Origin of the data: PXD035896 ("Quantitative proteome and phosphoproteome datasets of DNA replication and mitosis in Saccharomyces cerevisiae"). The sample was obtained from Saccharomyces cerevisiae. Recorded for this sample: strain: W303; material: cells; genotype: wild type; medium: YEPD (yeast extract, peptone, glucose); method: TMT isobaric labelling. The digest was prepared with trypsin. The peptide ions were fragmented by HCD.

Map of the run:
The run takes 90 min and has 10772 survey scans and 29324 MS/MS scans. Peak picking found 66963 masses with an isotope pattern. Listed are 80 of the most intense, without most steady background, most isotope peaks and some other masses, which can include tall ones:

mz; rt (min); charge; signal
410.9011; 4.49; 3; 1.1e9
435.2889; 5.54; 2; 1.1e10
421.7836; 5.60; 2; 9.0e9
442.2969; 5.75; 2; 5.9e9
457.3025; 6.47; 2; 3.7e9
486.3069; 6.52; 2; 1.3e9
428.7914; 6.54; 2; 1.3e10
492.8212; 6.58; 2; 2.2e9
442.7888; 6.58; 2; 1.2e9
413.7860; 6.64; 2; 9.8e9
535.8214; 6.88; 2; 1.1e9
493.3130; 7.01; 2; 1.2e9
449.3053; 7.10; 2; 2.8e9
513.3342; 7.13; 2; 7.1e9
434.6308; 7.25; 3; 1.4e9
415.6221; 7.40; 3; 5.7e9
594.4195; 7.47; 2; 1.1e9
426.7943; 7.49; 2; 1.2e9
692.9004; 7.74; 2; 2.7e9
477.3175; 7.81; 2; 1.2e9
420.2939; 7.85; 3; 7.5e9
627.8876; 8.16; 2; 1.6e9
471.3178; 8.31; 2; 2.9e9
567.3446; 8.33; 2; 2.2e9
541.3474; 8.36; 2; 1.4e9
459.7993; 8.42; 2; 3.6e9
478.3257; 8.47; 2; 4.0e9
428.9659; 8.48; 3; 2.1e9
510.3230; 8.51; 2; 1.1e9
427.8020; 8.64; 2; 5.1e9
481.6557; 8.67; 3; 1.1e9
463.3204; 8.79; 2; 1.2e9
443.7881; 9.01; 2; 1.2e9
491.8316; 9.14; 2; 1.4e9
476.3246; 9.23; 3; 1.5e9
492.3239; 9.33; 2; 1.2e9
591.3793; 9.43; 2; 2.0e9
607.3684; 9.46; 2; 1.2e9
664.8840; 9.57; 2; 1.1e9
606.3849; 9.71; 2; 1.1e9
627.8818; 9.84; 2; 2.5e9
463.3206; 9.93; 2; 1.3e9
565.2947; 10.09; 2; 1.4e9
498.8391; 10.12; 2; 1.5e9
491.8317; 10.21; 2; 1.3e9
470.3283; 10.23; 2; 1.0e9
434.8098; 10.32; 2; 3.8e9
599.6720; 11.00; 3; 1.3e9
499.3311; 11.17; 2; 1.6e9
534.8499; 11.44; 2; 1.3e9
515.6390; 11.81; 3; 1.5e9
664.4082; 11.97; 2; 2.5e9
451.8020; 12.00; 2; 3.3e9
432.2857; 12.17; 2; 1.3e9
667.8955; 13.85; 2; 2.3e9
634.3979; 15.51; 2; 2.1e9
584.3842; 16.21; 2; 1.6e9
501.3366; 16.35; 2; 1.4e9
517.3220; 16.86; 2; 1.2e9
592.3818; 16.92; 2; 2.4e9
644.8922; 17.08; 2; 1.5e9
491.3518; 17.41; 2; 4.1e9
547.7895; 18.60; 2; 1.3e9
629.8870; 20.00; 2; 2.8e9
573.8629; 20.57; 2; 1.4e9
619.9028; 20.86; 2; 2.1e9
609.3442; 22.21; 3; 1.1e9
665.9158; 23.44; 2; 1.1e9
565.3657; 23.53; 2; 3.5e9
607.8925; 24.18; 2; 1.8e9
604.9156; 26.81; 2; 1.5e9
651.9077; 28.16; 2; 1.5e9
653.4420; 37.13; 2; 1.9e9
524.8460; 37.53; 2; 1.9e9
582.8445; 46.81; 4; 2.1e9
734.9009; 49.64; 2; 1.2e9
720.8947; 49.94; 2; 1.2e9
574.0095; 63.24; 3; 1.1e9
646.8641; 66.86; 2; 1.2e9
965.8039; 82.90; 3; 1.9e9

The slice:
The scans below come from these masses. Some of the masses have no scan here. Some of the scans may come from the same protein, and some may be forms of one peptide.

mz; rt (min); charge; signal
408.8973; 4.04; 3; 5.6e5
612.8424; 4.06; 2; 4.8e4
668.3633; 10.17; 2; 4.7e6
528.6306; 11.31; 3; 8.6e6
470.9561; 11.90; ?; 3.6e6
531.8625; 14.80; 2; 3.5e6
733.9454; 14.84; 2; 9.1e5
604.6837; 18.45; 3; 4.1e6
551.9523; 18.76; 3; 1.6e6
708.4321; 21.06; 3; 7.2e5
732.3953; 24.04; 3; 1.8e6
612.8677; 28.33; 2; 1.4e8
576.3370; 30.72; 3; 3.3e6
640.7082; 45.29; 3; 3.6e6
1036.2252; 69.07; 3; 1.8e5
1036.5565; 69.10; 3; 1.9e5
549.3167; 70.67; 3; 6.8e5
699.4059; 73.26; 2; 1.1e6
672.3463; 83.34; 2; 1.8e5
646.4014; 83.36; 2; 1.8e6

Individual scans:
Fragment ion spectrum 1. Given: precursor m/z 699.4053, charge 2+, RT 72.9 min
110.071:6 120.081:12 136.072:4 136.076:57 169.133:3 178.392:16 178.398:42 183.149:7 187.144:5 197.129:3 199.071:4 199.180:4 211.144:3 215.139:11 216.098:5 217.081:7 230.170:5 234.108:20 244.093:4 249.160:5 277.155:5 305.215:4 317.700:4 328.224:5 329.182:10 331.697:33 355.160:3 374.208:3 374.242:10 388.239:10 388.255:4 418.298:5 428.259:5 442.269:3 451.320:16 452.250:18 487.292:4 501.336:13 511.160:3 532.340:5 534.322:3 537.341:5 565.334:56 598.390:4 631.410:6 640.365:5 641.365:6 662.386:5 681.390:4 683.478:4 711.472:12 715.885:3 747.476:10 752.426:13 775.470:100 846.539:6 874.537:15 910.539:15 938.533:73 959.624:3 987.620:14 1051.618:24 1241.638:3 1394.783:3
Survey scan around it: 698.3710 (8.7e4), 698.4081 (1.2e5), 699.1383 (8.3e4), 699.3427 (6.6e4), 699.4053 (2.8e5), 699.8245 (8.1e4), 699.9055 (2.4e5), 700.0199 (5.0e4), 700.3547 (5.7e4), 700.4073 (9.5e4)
Ranking: {"[TMTpro]-M[Oxidation]LPLYLLTN": "very high"}
Peak assignments:
136.08	imm. Y
183.15	internal LP-CO
187.14	internal LT-CO
197.13	internal LT-H2O
211.14	internal LP
215.14	internal LT
216.10	y2-H2O
217.08	y2-NH3
234.11	y2
249.16	internal LY-CO
277.16	internal LY
305.22	tag ion
328.22	internal LLT
329.18	y3-H2O
374.21	internal PLY
442.27	y4-H2O
452.25	b1
487.29	internal LPLY
501.34	b2-CH4SO
537.34	a2
565.33	b2
598.39	b3-CH4SO
662.39	b3
711.47	b4-CH4SO
747.48	a4
775.47	b4
874.54	b5-CH4SO
910.54	a5
938.53	b5
987.62	b6-CH4SO
1051.62	b6

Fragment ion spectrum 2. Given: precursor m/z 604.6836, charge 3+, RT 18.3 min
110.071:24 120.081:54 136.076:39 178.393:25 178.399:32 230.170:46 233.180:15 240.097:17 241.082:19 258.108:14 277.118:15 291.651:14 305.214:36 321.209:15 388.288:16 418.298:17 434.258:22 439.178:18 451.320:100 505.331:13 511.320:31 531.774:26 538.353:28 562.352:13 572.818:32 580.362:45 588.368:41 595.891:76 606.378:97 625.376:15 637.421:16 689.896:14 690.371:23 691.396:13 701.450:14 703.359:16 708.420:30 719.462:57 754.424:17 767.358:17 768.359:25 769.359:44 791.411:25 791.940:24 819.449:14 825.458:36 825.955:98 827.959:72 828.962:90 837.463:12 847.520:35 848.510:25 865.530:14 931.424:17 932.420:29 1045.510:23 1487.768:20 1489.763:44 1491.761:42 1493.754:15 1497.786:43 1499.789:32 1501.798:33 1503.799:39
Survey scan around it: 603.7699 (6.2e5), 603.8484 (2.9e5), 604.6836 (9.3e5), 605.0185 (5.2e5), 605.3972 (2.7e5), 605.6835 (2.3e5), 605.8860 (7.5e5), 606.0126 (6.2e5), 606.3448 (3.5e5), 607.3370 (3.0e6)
Ranking: {"[TMTpro]-EELDRDIVSK[TMTpro]": "very high"}
Peak assignments:
305.21	tag ion
434.26	b1
451.32	y1
511.32	y6^2
531.77	b6^2
538.35	y2
625.38	y8^2
637.42	y3
689.90	y9^2
791.41	b4
847.52	y5-H2O
848.51	y5-NH3
865.53	y5
1045.51	b6-NH3
Likely interfering peptide: [TMTpro]-LSTLQQEQEK[TMTpro] (3+, m/z 604.68): b2 505.33, y2 580.36, b3 606.38, y3 708.42, b4 719.46, y4 837.46

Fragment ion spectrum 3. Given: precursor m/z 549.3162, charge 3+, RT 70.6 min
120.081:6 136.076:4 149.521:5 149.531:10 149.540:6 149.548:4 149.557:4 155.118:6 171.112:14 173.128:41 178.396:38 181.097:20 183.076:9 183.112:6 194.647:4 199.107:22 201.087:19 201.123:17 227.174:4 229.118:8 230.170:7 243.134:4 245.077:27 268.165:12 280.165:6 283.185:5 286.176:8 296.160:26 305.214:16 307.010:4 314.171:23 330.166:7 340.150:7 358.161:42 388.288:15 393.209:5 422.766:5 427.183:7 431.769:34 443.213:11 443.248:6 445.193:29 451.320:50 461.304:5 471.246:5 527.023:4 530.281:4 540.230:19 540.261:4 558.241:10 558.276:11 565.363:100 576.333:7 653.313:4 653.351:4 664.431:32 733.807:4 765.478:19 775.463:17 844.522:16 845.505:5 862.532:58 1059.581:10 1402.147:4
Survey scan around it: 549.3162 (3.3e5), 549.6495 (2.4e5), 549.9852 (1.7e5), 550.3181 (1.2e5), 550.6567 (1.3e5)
Ranking: {"[Acetyl]-ASLEDLIPTVNK[TMTpro]": "very high"}
Peak assignments:
171.11	internal PT-CO
173.13	internal SL-CO
181.10	internal PT-H2O
183.08	b2-H2O
183.11	internal SL-H2O
199.11	internal PT
201.09	b2
201.12	internal SL
227.17	internal LI
229.12	internal DL
243.13	internal LE
245.08	internal ED
283.19	y2^2
286.18	a3
296.16	b3-H2O
305.21	tag ion
314.17	b3
330.17	internal SLE
340.15	internal LED-H2O
358.16	internal LED
422.77	y5-H2O^2
431.77	y5^2
443.21	b4
445.19	internal SLED
451.32	y1
471.25	internal LEDL
540.23	b5-H2O
558.24	b5
565.36	y2
653.31	b6-H2O
664.43	y3
765.48	y4
844.52	y5-H2O
845.51	y5-NH3
862.53	y5

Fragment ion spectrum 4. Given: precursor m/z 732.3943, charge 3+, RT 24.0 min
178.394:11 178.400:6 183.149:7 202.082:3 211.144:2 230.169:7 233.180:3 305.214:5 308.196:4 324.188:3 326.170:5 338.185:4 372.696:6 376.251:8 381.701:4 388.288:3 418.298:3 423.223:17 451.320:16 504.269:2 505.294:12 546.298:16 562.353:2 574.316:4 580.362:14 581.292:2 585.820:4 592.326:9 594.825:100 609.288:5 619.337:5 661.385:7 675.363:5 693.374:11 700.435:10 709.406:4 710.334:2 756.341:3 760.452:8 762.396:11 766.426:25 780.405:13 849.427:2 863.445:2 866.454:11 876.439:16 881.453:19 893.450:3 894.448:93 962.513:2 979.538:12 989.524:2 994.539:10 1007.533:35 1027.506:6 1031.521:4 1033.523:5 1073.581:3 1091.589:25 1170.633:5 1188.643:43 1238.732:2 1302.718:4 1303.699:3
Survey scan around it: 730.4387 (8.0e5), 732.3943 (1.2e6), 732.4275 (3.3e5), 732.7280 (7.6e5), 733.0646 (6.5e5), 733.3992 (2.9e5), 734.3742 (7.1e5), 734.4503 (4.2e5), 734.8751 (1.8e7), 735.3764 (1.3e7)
Ranking: {"[TMTpro]-AESTSNIPPLDGEEK[TMTpro]": "very high"}
Peak assignments:
183.15	internal IP-CO
202.08	internal SN
211.14	internal IP
305.21	tag ion
308.20	internal IPP
326.17	internal PLD
376.25	b1
423.22	internal PPLD
451.32	y1
505.29	b2
546.30	y7^2
562.35	y2-H2O
574.32	b3-H2O
580.36	y2
585.82	y8-H2O^2
592.33	b3
594.83	y8^2
609.29	internal PPLDGE
675.36	b4-H2O
693.37	b4
709.41	y3
762.40	b5-H2O
766.43	y4
780.41	b5
863.45	y5-H2O
866.45	a6
876.44	b6-H2O
881.45	y5
894.45	b6
979.54	a7
989.52	b7-H2O
994.54	y6
1007.53	b7
1073.58	y7-H2O
1091.59	y7
1170.63	y8-H2O
1188.64	y8

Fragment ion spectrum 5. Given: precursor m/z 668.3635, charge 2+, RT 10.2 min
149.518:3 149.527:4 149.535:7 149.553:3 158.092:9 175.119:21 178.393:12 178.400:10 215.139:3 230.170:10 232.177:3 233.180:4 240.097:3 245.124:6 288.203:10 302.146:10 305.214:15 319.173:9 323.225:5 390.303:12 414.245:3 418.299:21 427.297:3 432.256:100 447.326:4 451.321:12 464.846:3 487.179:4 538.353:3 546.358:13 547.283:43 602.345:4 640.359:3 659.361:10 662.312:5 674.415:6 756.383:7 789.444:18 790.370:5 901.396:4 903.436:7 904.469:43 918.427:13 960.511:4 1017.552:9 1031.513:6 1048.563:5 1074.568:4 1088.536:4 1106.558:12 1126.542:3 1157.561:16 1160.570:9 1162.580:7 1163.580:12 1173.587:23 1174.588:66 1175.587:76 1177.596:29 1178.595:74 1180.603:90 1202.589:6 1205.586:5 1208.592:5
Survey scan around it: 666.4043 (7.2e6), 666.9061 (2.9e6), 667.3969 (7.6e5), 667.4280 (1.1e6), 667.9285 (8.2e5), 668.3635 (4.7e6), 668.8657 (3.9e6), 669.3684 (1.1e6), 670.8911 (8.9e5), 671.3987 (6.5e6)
Ranking: {"[TMTpro]-LQQDDIGSR": "very high"}
Peak assignments:
158.09	y1-NH3
175.12	y1
245.12	y2-NH3
302.15	y3-NH3
305.21	tag ion
319.17	y3
390.30	a1
414.25	y4-H2O
418.30	b1
432.26	y4
487.18	internal QQDD
546.36	b2
547.28	y5
659.36	parent-H2O^2
662.31	y6
674.42	b3
789.44	b4
790.37	y7
901.40	y8-NH3
904.47	b5
918.43	y8
1017.55	b6
1074.57	b7

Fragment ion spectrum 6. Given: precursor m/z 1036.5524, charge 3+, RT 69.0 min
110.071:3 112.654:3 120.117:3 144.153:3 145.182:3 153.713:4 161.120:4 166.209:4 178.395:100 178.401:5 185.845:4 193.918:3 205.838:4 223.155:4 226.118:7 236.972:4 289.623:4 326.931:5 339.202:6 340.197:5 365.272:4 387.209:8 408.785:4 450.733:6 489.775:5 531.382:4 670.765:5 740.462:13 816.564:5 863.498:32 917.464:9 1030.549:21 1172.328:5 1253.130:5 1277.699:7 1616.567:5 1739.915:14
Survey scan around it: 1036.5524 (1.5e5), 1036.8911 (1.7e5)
Ranking: {"[TMTpro]-NAGPESGLPQIPDHLLN[Deamidated]ADPYITITR": "moderate"}
Peak assignments:
110.07	imm. H
226.12	internal AGP
339.20	internal LPQ
863.50	y7
917.46	b7
1030.55	b8
1253.13	b21^2
1739.92	y15

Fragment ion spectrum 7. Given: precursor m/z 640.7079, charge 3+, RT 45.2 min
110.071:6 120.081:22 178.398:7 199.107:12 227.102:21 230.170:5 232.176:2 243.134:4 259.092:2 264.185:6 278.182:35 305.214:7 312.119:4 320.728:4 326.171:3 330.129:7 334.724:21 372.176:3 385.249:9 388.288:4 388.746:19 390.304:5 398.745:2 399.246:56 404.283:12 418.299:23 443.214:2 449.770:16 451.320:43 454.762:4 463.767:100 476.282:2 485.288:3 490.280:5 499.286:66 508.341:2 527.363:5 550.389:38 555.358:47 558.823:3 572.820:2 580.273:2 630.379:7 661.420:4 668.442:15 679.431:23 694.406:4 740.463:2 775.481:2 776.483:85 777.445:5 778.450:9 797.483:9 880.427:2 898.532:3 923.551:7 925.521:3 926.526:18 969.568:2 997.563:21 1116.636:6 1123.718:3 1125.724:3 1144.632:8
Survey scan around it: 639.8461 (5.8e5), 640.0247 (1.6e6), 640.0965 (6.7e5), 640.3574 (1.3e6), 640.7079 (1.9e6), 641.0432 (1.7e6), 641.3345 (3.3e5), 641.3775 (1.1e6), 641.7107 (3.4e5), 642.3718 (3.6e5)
Ranking: {"[TMTpro]-LHLEEAFPEVK[TMTpro]": "very high"}
Peak assignments:
110.07	imm. H
120.08	imm. F
199.11	internal PE-CO
227.10	internal PE
243.13	internal LE
259.09	internal EE
278.18	b2^2
305.21	tag ion
312.12	internal EEA-H2O
326.17	internal PEV
330.13	internal EEA
334.72	b3^2
372.18	internal LEE
388.75	y4^2
390.30	a1
399.25	b4^2
418.30	b1
443.21	internal LEEA
451.32	y1
454.76	b5-H2O^2
463.77	b5^2
490.28	b6-H2O^2
499.29	b6^2
527.36	a2
550.39	y2
555.36	b2
572.82	b7^2
661.42	y3-H2O
668.44	b3
679.43	y3
776.48	y4
797.48	b4
898.53	a5
923.55	y5
926.53	b5
969.57	a6
997.56	b6
1116.64	a7
1144.63	b7

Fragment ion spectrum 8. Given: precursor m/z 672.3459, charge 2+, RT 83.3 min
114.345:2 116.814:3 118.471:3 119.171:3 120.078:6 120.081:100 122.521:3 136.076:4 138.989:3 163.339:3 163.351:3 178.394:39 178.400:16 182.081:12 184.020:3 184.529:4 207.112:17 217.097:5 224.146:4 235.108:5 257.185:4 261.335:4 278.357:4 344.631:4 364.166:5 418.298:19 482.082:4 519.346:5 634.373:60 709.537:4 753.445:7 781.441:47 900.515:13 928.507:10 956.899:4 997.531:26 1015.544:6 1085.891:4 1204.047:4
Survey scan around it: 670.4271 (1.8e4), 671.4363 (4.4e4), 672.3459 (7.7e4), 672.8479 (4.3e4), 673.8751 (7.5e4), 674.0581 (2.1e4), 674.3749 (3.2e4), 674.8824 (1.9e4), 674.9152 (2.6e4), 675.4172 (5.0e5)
Ranking: {"[TMTpro]-ITDFFSFY": "very high"}
Peak assignments:
120.08	imm. F
136.08	imm. Y
182.08	y1
207.11	internal FS-CO
217.10	internal FS-H2O
235.11	internal FS
418.30	b1
519.35	b2
634.37	b3
753.45	a4
781.44	b4
900.52	a5
928.51	b5
997.53	b6-H2O
1015.54	b6

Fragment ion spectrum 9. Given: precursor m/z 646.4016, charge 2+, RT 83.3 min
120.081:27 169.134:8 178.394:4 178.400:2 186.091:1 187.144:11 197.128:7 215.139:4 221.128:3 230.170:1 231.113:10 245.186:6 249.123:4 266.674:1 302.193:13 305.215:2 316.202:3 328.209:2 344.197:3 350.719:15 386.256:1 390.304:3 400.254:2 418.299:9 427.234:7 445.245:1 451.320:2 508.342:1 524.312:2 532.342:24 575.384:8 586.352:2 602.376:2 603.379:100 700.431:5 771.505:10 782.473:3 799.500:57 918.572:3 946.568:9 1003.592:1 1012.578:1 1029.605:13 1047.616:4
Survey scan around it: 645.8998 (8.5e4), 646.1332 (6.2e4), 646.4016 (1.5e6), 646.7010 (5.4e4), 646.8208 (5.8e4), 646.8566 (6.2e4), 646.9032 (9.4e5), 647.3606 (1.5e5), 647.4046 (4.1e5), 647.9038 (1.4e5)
Ranking: {"[TMTpro]-LNAPVFTLL": "very high"}
Peak assignments:
120.08	imm. F
169.13	internal PV-CO
187.14	internal TL-CO
197.13	internal PV
215.14	internal TL
221.13	internal FT-CO
231.11	internal FT-H2O
245.19	y2
249.12	internal FT
305.22	tag ion
344.20	internal PVF
390.30	a1
418.30	b1
445.25	internal PVFT
532.34	b2
575.38	a3
586.35	b3-NH3
603.38	b3
700.43	b4
771.51	a5
782.47	b5-NH3
799.50	b5
918.57	a6
946.57	b6
1029.61	b7-H2O
1047.62	b7

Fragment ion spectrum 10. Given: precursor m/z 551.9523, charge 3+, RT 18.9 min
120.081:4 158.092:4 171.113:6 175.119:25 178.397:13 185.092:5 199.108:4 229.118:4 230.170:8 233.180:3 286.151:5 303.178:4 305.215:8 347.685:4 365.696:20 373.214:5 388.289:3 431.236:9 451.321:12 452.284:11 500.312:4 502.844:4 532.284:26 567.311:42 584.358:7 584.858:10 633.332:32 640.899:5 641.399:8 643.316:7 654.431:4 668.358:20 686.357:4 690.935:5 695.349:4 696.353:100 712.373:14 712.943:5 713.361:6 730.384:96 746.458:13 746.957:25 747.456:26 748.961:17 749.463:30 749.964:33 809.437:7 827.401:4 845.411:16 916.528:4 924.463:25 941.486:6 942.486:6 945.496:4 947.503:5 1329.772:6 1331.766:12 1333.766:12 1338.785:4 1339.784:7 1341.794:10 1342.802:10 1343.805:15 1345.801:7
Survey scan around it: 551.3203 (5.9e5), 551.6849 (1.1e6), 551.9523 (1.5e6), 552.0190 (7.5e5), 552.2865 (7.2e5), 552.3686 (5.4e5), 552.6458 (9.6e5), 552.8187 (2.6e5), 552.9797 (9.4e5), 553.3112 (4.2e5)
Ranking: {"[TMTpro]-FDEIDPTTQQR": "very high"}
Peak assignments:
120.08	imm. F
158.09	y1-NH3
171.11	internal PT-CO
175.12	y1
199.11	internal PT
229.12	internal ID
286.15	y2-NH3
303.18	y2
305.22	tag ion
365.70	y6^2
431.24	y3
452.28	b1
532.28	y4
567.31	b2
633.33	y5
668.36	a3
696.35	b3
712.37	y6-H2O
713.36	y6-NH3
730.38	y6
809.44	b4
827.40	y7-H2O
845.41	y7
924.46	b5

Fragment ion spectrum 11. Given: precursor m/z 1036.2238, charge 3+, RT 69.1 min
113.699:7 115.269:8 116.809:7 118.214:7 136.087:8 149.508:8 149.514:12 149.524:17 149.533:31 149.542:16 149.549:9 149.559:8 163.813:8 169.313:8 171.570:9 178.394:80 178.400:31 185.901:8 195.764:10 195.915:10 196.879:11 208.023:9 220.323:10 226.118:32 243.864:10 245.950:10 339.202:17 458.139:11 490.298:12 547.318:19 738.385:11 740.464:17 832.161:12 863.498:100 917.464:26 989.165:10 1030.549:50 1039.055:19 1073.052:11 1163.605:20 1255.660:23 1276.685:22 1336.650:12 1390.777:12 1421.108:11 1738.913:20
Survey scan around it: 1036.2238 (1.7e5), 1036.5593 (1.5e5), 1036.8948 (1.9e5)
Ranking: {"[TMTpro]-NAGPESGLPQIPDHLLNADPYITITR": "high"}
Peak assignments:
226.12	internal AGP
339.20	internal LPQ
490.30	b2
547.32	b3
863.50	y7
917.46	b7
1030.55	b8
1039.06	y18^2
1163.61	y10
1255.66	b10
1276.69	y11
1738.91	y15

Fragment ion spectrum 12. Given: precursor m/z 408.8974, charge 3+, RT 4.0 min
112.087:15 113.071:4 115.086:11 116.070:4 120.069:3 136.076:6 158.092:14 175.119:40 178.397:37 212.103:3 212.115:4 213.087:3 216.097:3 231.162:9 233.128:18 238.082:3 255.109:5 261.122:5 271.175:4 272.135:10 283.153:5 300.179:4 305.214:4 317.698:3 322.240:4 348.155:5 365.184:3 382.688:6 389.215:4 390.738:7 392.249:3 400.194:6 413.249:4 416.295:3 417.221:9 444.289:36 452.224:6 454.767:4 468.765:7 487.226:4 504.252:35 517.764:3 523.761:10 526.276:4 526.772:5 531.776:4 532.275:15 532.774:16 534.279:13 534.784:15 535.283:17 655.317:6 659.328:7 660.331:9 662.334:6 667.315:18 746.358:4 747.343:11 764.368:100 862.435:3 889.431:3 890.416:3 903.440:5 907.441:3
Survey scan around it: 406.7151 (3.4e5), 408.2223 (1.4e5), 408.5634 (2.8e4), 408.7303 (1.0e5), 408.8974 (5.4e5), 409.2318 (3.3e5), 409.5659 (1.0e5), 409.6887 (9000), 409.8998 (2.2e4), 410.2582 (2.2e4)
Ranking: {"[TMTpro]-RPYSQNR": "very high"}
Peak assignments:
112.09	imm. R-NH3
136.08	imm. Y
158.09	y1-NH3
175.12	y1
216.10	internal SQ
231.16	b1^2
233.13	internal PY-CO
261.12	internal PY
271.18	b2-NH3^2
272.14	y2-NH3
305.21	tag ion
348.16	internal PYS
382.69	y6^2
400.19	y3-NH3
417.22	y3
468.77	b5^2
487.23	y4-NH3
504.25	y4
667.32	y5
746.36	y6-H2O
747.34	y6-NH3
764.37	y6

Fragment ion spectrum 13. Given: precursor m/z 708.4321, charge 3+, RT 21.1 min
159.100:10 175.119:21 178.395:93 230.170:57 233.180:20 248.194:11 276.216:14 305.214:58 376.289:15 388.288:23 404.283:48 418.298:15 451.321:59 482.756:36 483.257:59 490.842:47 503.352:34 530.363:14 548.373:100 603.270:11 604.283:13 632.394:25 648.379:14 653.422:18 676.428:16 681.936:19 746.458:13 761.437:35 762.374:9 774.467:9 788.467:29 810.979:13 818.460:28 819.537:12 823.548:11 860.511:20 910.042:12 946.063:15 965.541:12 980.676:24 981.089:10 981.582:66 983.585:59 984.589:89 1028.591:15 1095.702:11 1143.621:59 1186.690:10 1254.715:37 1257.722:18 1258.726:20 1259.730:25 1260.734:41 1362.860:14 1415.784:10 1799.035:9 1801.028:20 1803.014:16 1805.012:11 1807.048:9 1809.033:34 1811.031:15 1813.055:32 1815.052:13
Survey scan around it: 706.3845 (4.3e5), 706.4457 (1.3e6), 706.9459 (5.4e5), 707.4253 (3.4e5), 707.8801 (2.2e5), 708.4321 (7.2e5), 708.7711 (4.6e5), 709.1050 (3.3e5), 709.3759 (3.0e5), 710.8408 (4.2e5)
Ranking: {"[TMTpro]-VVEEGPIDK[TMTpro]PK[TMTpro]": "very high"}
Peak assignments:
305.21	tag ion
376.29	a1
404.28	b1
451.32	y1
490.84	y3^2
503.35	b2
530.36	y2-H2O
548.37	y2
632.39	b3
653.42	y6^2
681.94	y7^2
746.46	y8^2
761.44	b4
788.47	b9^2
810.98	y9^2
818.46	b5
860.51	y10^2
980.68	y3
1028.59	b7
1095.70	y4
1143.62	b8
1362.86	y7

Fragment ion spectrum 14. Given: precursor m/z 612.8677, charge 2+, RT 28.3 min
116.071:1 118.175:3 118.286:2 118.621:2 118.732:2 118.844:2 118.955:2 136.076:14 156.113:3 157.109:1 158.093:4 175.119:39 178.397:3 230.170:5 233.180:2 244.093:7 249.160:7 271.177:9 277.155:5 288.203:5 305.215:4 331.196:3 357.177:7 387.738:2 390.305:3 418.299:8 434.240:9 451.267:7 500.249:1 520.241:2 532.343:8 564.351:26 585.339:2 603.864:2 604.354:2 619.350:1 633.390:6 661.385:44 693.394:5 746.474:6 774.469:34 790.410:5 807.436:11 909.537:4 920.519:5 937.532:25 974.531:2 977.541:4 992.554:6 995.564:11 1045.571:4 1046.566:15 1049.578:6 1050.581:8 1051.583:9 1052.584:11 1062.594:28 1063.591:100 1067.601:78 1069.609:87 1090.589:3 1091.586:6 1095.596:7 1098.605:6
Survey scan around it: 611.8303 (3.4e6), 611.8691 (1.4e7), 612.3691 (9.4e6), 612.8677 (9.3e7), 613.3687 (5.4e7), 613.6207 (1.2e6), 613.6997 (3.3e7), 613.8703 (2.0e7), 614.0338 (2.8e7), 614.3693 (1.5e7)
Ranking: {"[TMTpro]-LNEIYIR": "very high"}
Peak assignments:
136.08	imm. Y
157.11	y1-H2O
158.09	y1-NH3
175.12	y1
271.18	y2-NH3
288.20	y2
305.22	tag ion
357.18	internal NEI
390.31	a1
418.30	b1
434.24	y3-NH3
451.27	y3
520.24	internal NEIY
532.34	b2
564.35	y4
603.86	parent-H2O^2
604.35	parent-NH3^2
633.39	a3
661.39	b3
693.39	y5
746.47	a4
774.47	b4
790.41	y6-NH3
807.44	y6
909.54	a5
937.53	b5

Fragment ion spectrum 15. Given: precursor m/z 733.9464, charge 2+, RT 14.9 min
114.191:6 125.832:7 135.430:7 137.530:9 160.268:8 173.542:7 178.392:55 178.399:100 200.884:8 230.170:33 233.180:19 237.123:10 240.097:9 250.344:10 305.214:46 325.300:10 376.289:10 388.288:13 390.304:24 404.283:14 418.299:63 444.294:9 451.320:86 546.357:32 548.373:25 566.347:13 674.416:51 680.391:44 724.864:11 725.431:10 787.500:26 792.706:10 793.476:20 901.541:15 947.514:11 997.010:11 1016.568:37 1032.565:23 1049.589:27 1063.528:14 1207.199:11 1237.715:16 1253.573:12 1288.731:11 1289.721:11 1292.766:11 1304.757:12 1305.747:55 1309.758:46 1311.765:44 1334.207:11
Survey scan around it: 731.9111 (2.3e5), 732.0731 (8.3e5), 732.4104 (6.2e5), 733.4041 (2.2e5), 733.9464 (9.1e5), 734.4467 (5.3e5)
Ranking: {"[TMTpro]-IQQINDK[TMTpro]": "very high"}
Peak assignments:
305.21	tag ion
390.30	a1
418.30	b1
451.32	y1
546.36	b2
566.35	y2
674.42	b3
680.39	y3
725.43	parent-NH3^2
787.50	b4
793.48	y4
901.54	b5
1016.57	b6
1032.57	y6-NH3
1049.59	y6

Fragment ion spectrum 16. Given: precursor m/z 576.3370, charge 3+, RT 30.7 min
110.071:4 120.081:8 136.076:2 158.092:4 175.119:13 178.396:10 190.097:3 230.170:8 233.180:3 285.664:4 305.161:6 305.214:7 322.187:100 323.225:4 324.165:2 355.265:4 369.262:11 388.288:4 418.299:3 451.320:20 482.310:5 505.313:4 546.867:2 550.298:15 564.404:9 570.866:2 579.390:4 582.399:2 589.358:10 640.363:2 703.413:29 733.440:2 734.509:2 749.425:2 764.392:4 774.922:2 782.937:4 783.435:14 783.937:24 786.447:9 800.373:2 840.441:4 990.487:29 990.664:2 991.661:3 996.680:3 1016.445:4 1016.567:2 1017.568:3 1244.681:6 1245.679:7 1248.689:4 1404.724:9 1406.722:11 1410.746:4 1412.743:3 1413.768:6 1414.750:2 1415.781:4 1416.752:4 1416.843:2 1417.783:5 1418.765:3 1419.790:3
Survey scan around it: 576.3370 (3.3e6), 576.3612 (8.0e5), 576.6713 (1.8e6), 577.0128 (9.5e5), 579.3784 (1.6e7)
Ranking: {"[TMTpro]-K[TMTpro]PEVDLDFR": "very high"}
Peak assignments:
120.08	imm. F
158.09	y1-NH3
175.12	y1
305.16	y2-NH3
305.21	tag ion
322.19	y2
324.17	y5-H2O^2
369.26	b1^2
482.31	b3^2
550.30	y4
589.36	b5^2
703.41	b7^2
764.39	y6
990.49	y8

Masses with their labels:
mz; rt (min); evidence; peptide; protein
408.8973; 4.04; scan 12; [TMTpro]-RPYSQNR; LSM4
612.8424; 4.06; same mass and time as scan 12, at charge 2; [TMTpro]-RPYSQNR; LSM4
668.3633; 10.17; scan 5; [TMTpro]-LQQDDIGSR; NOP56
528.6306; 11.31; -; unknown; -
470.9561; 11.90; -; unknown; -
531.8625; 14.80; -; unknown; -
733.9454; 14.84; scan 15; [TMTpro]-IQQINDK[TMTpro]; IST3
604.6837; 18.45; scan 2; [TMTpro]-EELDRDIVSK[TMTpro]; IST3
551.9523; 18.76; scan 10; [TMTpro]-FDEIDPTTQQR; SPT5
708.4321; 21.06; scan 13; [TMTpro]-VVEEGPIDK[TMTpro]PK[TMTpro]; NMT1
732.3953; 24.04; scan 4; [TMTpro]-AESTSNIPPLDGEEK[TMTpro]; SPT5
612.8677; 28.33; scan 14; [TMTpro]-LNEIYIR; LSM4
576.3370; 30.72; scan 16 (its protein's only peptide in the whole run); [TMTpro]-K[TMTpro]PEVDLDFR; LDH1 (rests on one peptide)
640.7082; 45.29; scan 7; [TMTpro]-LHLEEAFPEVK[TMTpro]; APT1
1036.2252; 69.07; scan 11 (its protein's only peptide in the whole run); [TMTpro]-NAGPESGLPQIPDHLLNADPYITITR; CTK2 (rests on one peptide)
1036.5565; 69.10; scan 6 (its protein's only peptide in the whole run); [TMTpro]-NAGPESGLPQIPDHLLN[Deamidated]ADPYITITR (uncertain); CTK2, if the peptide is right (rests on one peptide)
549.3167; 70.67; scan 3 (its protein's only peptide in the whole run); [Acetyl]-ASLEDLIPTVNK[TMTpro]; DNM1 (rests on one peptide)
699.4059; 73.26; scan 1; [TMTpro]-M[Oxidation]LPLYLLTN; LSM4
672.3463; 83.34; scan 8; [TMTpro]-ITDFFSFY; NMT1
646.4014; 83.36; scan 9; [TMTpro]-LNAPVFTLL; APT1

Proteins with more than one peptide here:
- Scans 1, 12 and 14: 3 peptides of LSM complex subunit LSM4 (LSM4, P40070). These scans cover residues 1-9, 66-72 and 135-141 of its 187 residues.
- Scans 2 and 15: 2 peptides of U2 snRNP component IST3 (IST3, P40565). These scans cover residues 4-10 and 124-133 of its 148 residues.
- Scans 4 and 10: 2 peptides of Transcription elongation factor SPT5 (SPT5, P27692). These scans cover residues 55-69 and 425-435 of its 1063 residues.
- Scans 7 and 9: 2 peptides of Adenine phosphoribosyltransferase 1 (APT1, P49435). These scans cover residues 49-59 and 170-178 of its 187 residues.
- Scans 8 and 13: 2 peptides of Glycylpeptide N-tetradecanoyltransferase (NMT1, P14743). These scans cover residues 53-63 and 323-330 of its 455 residues.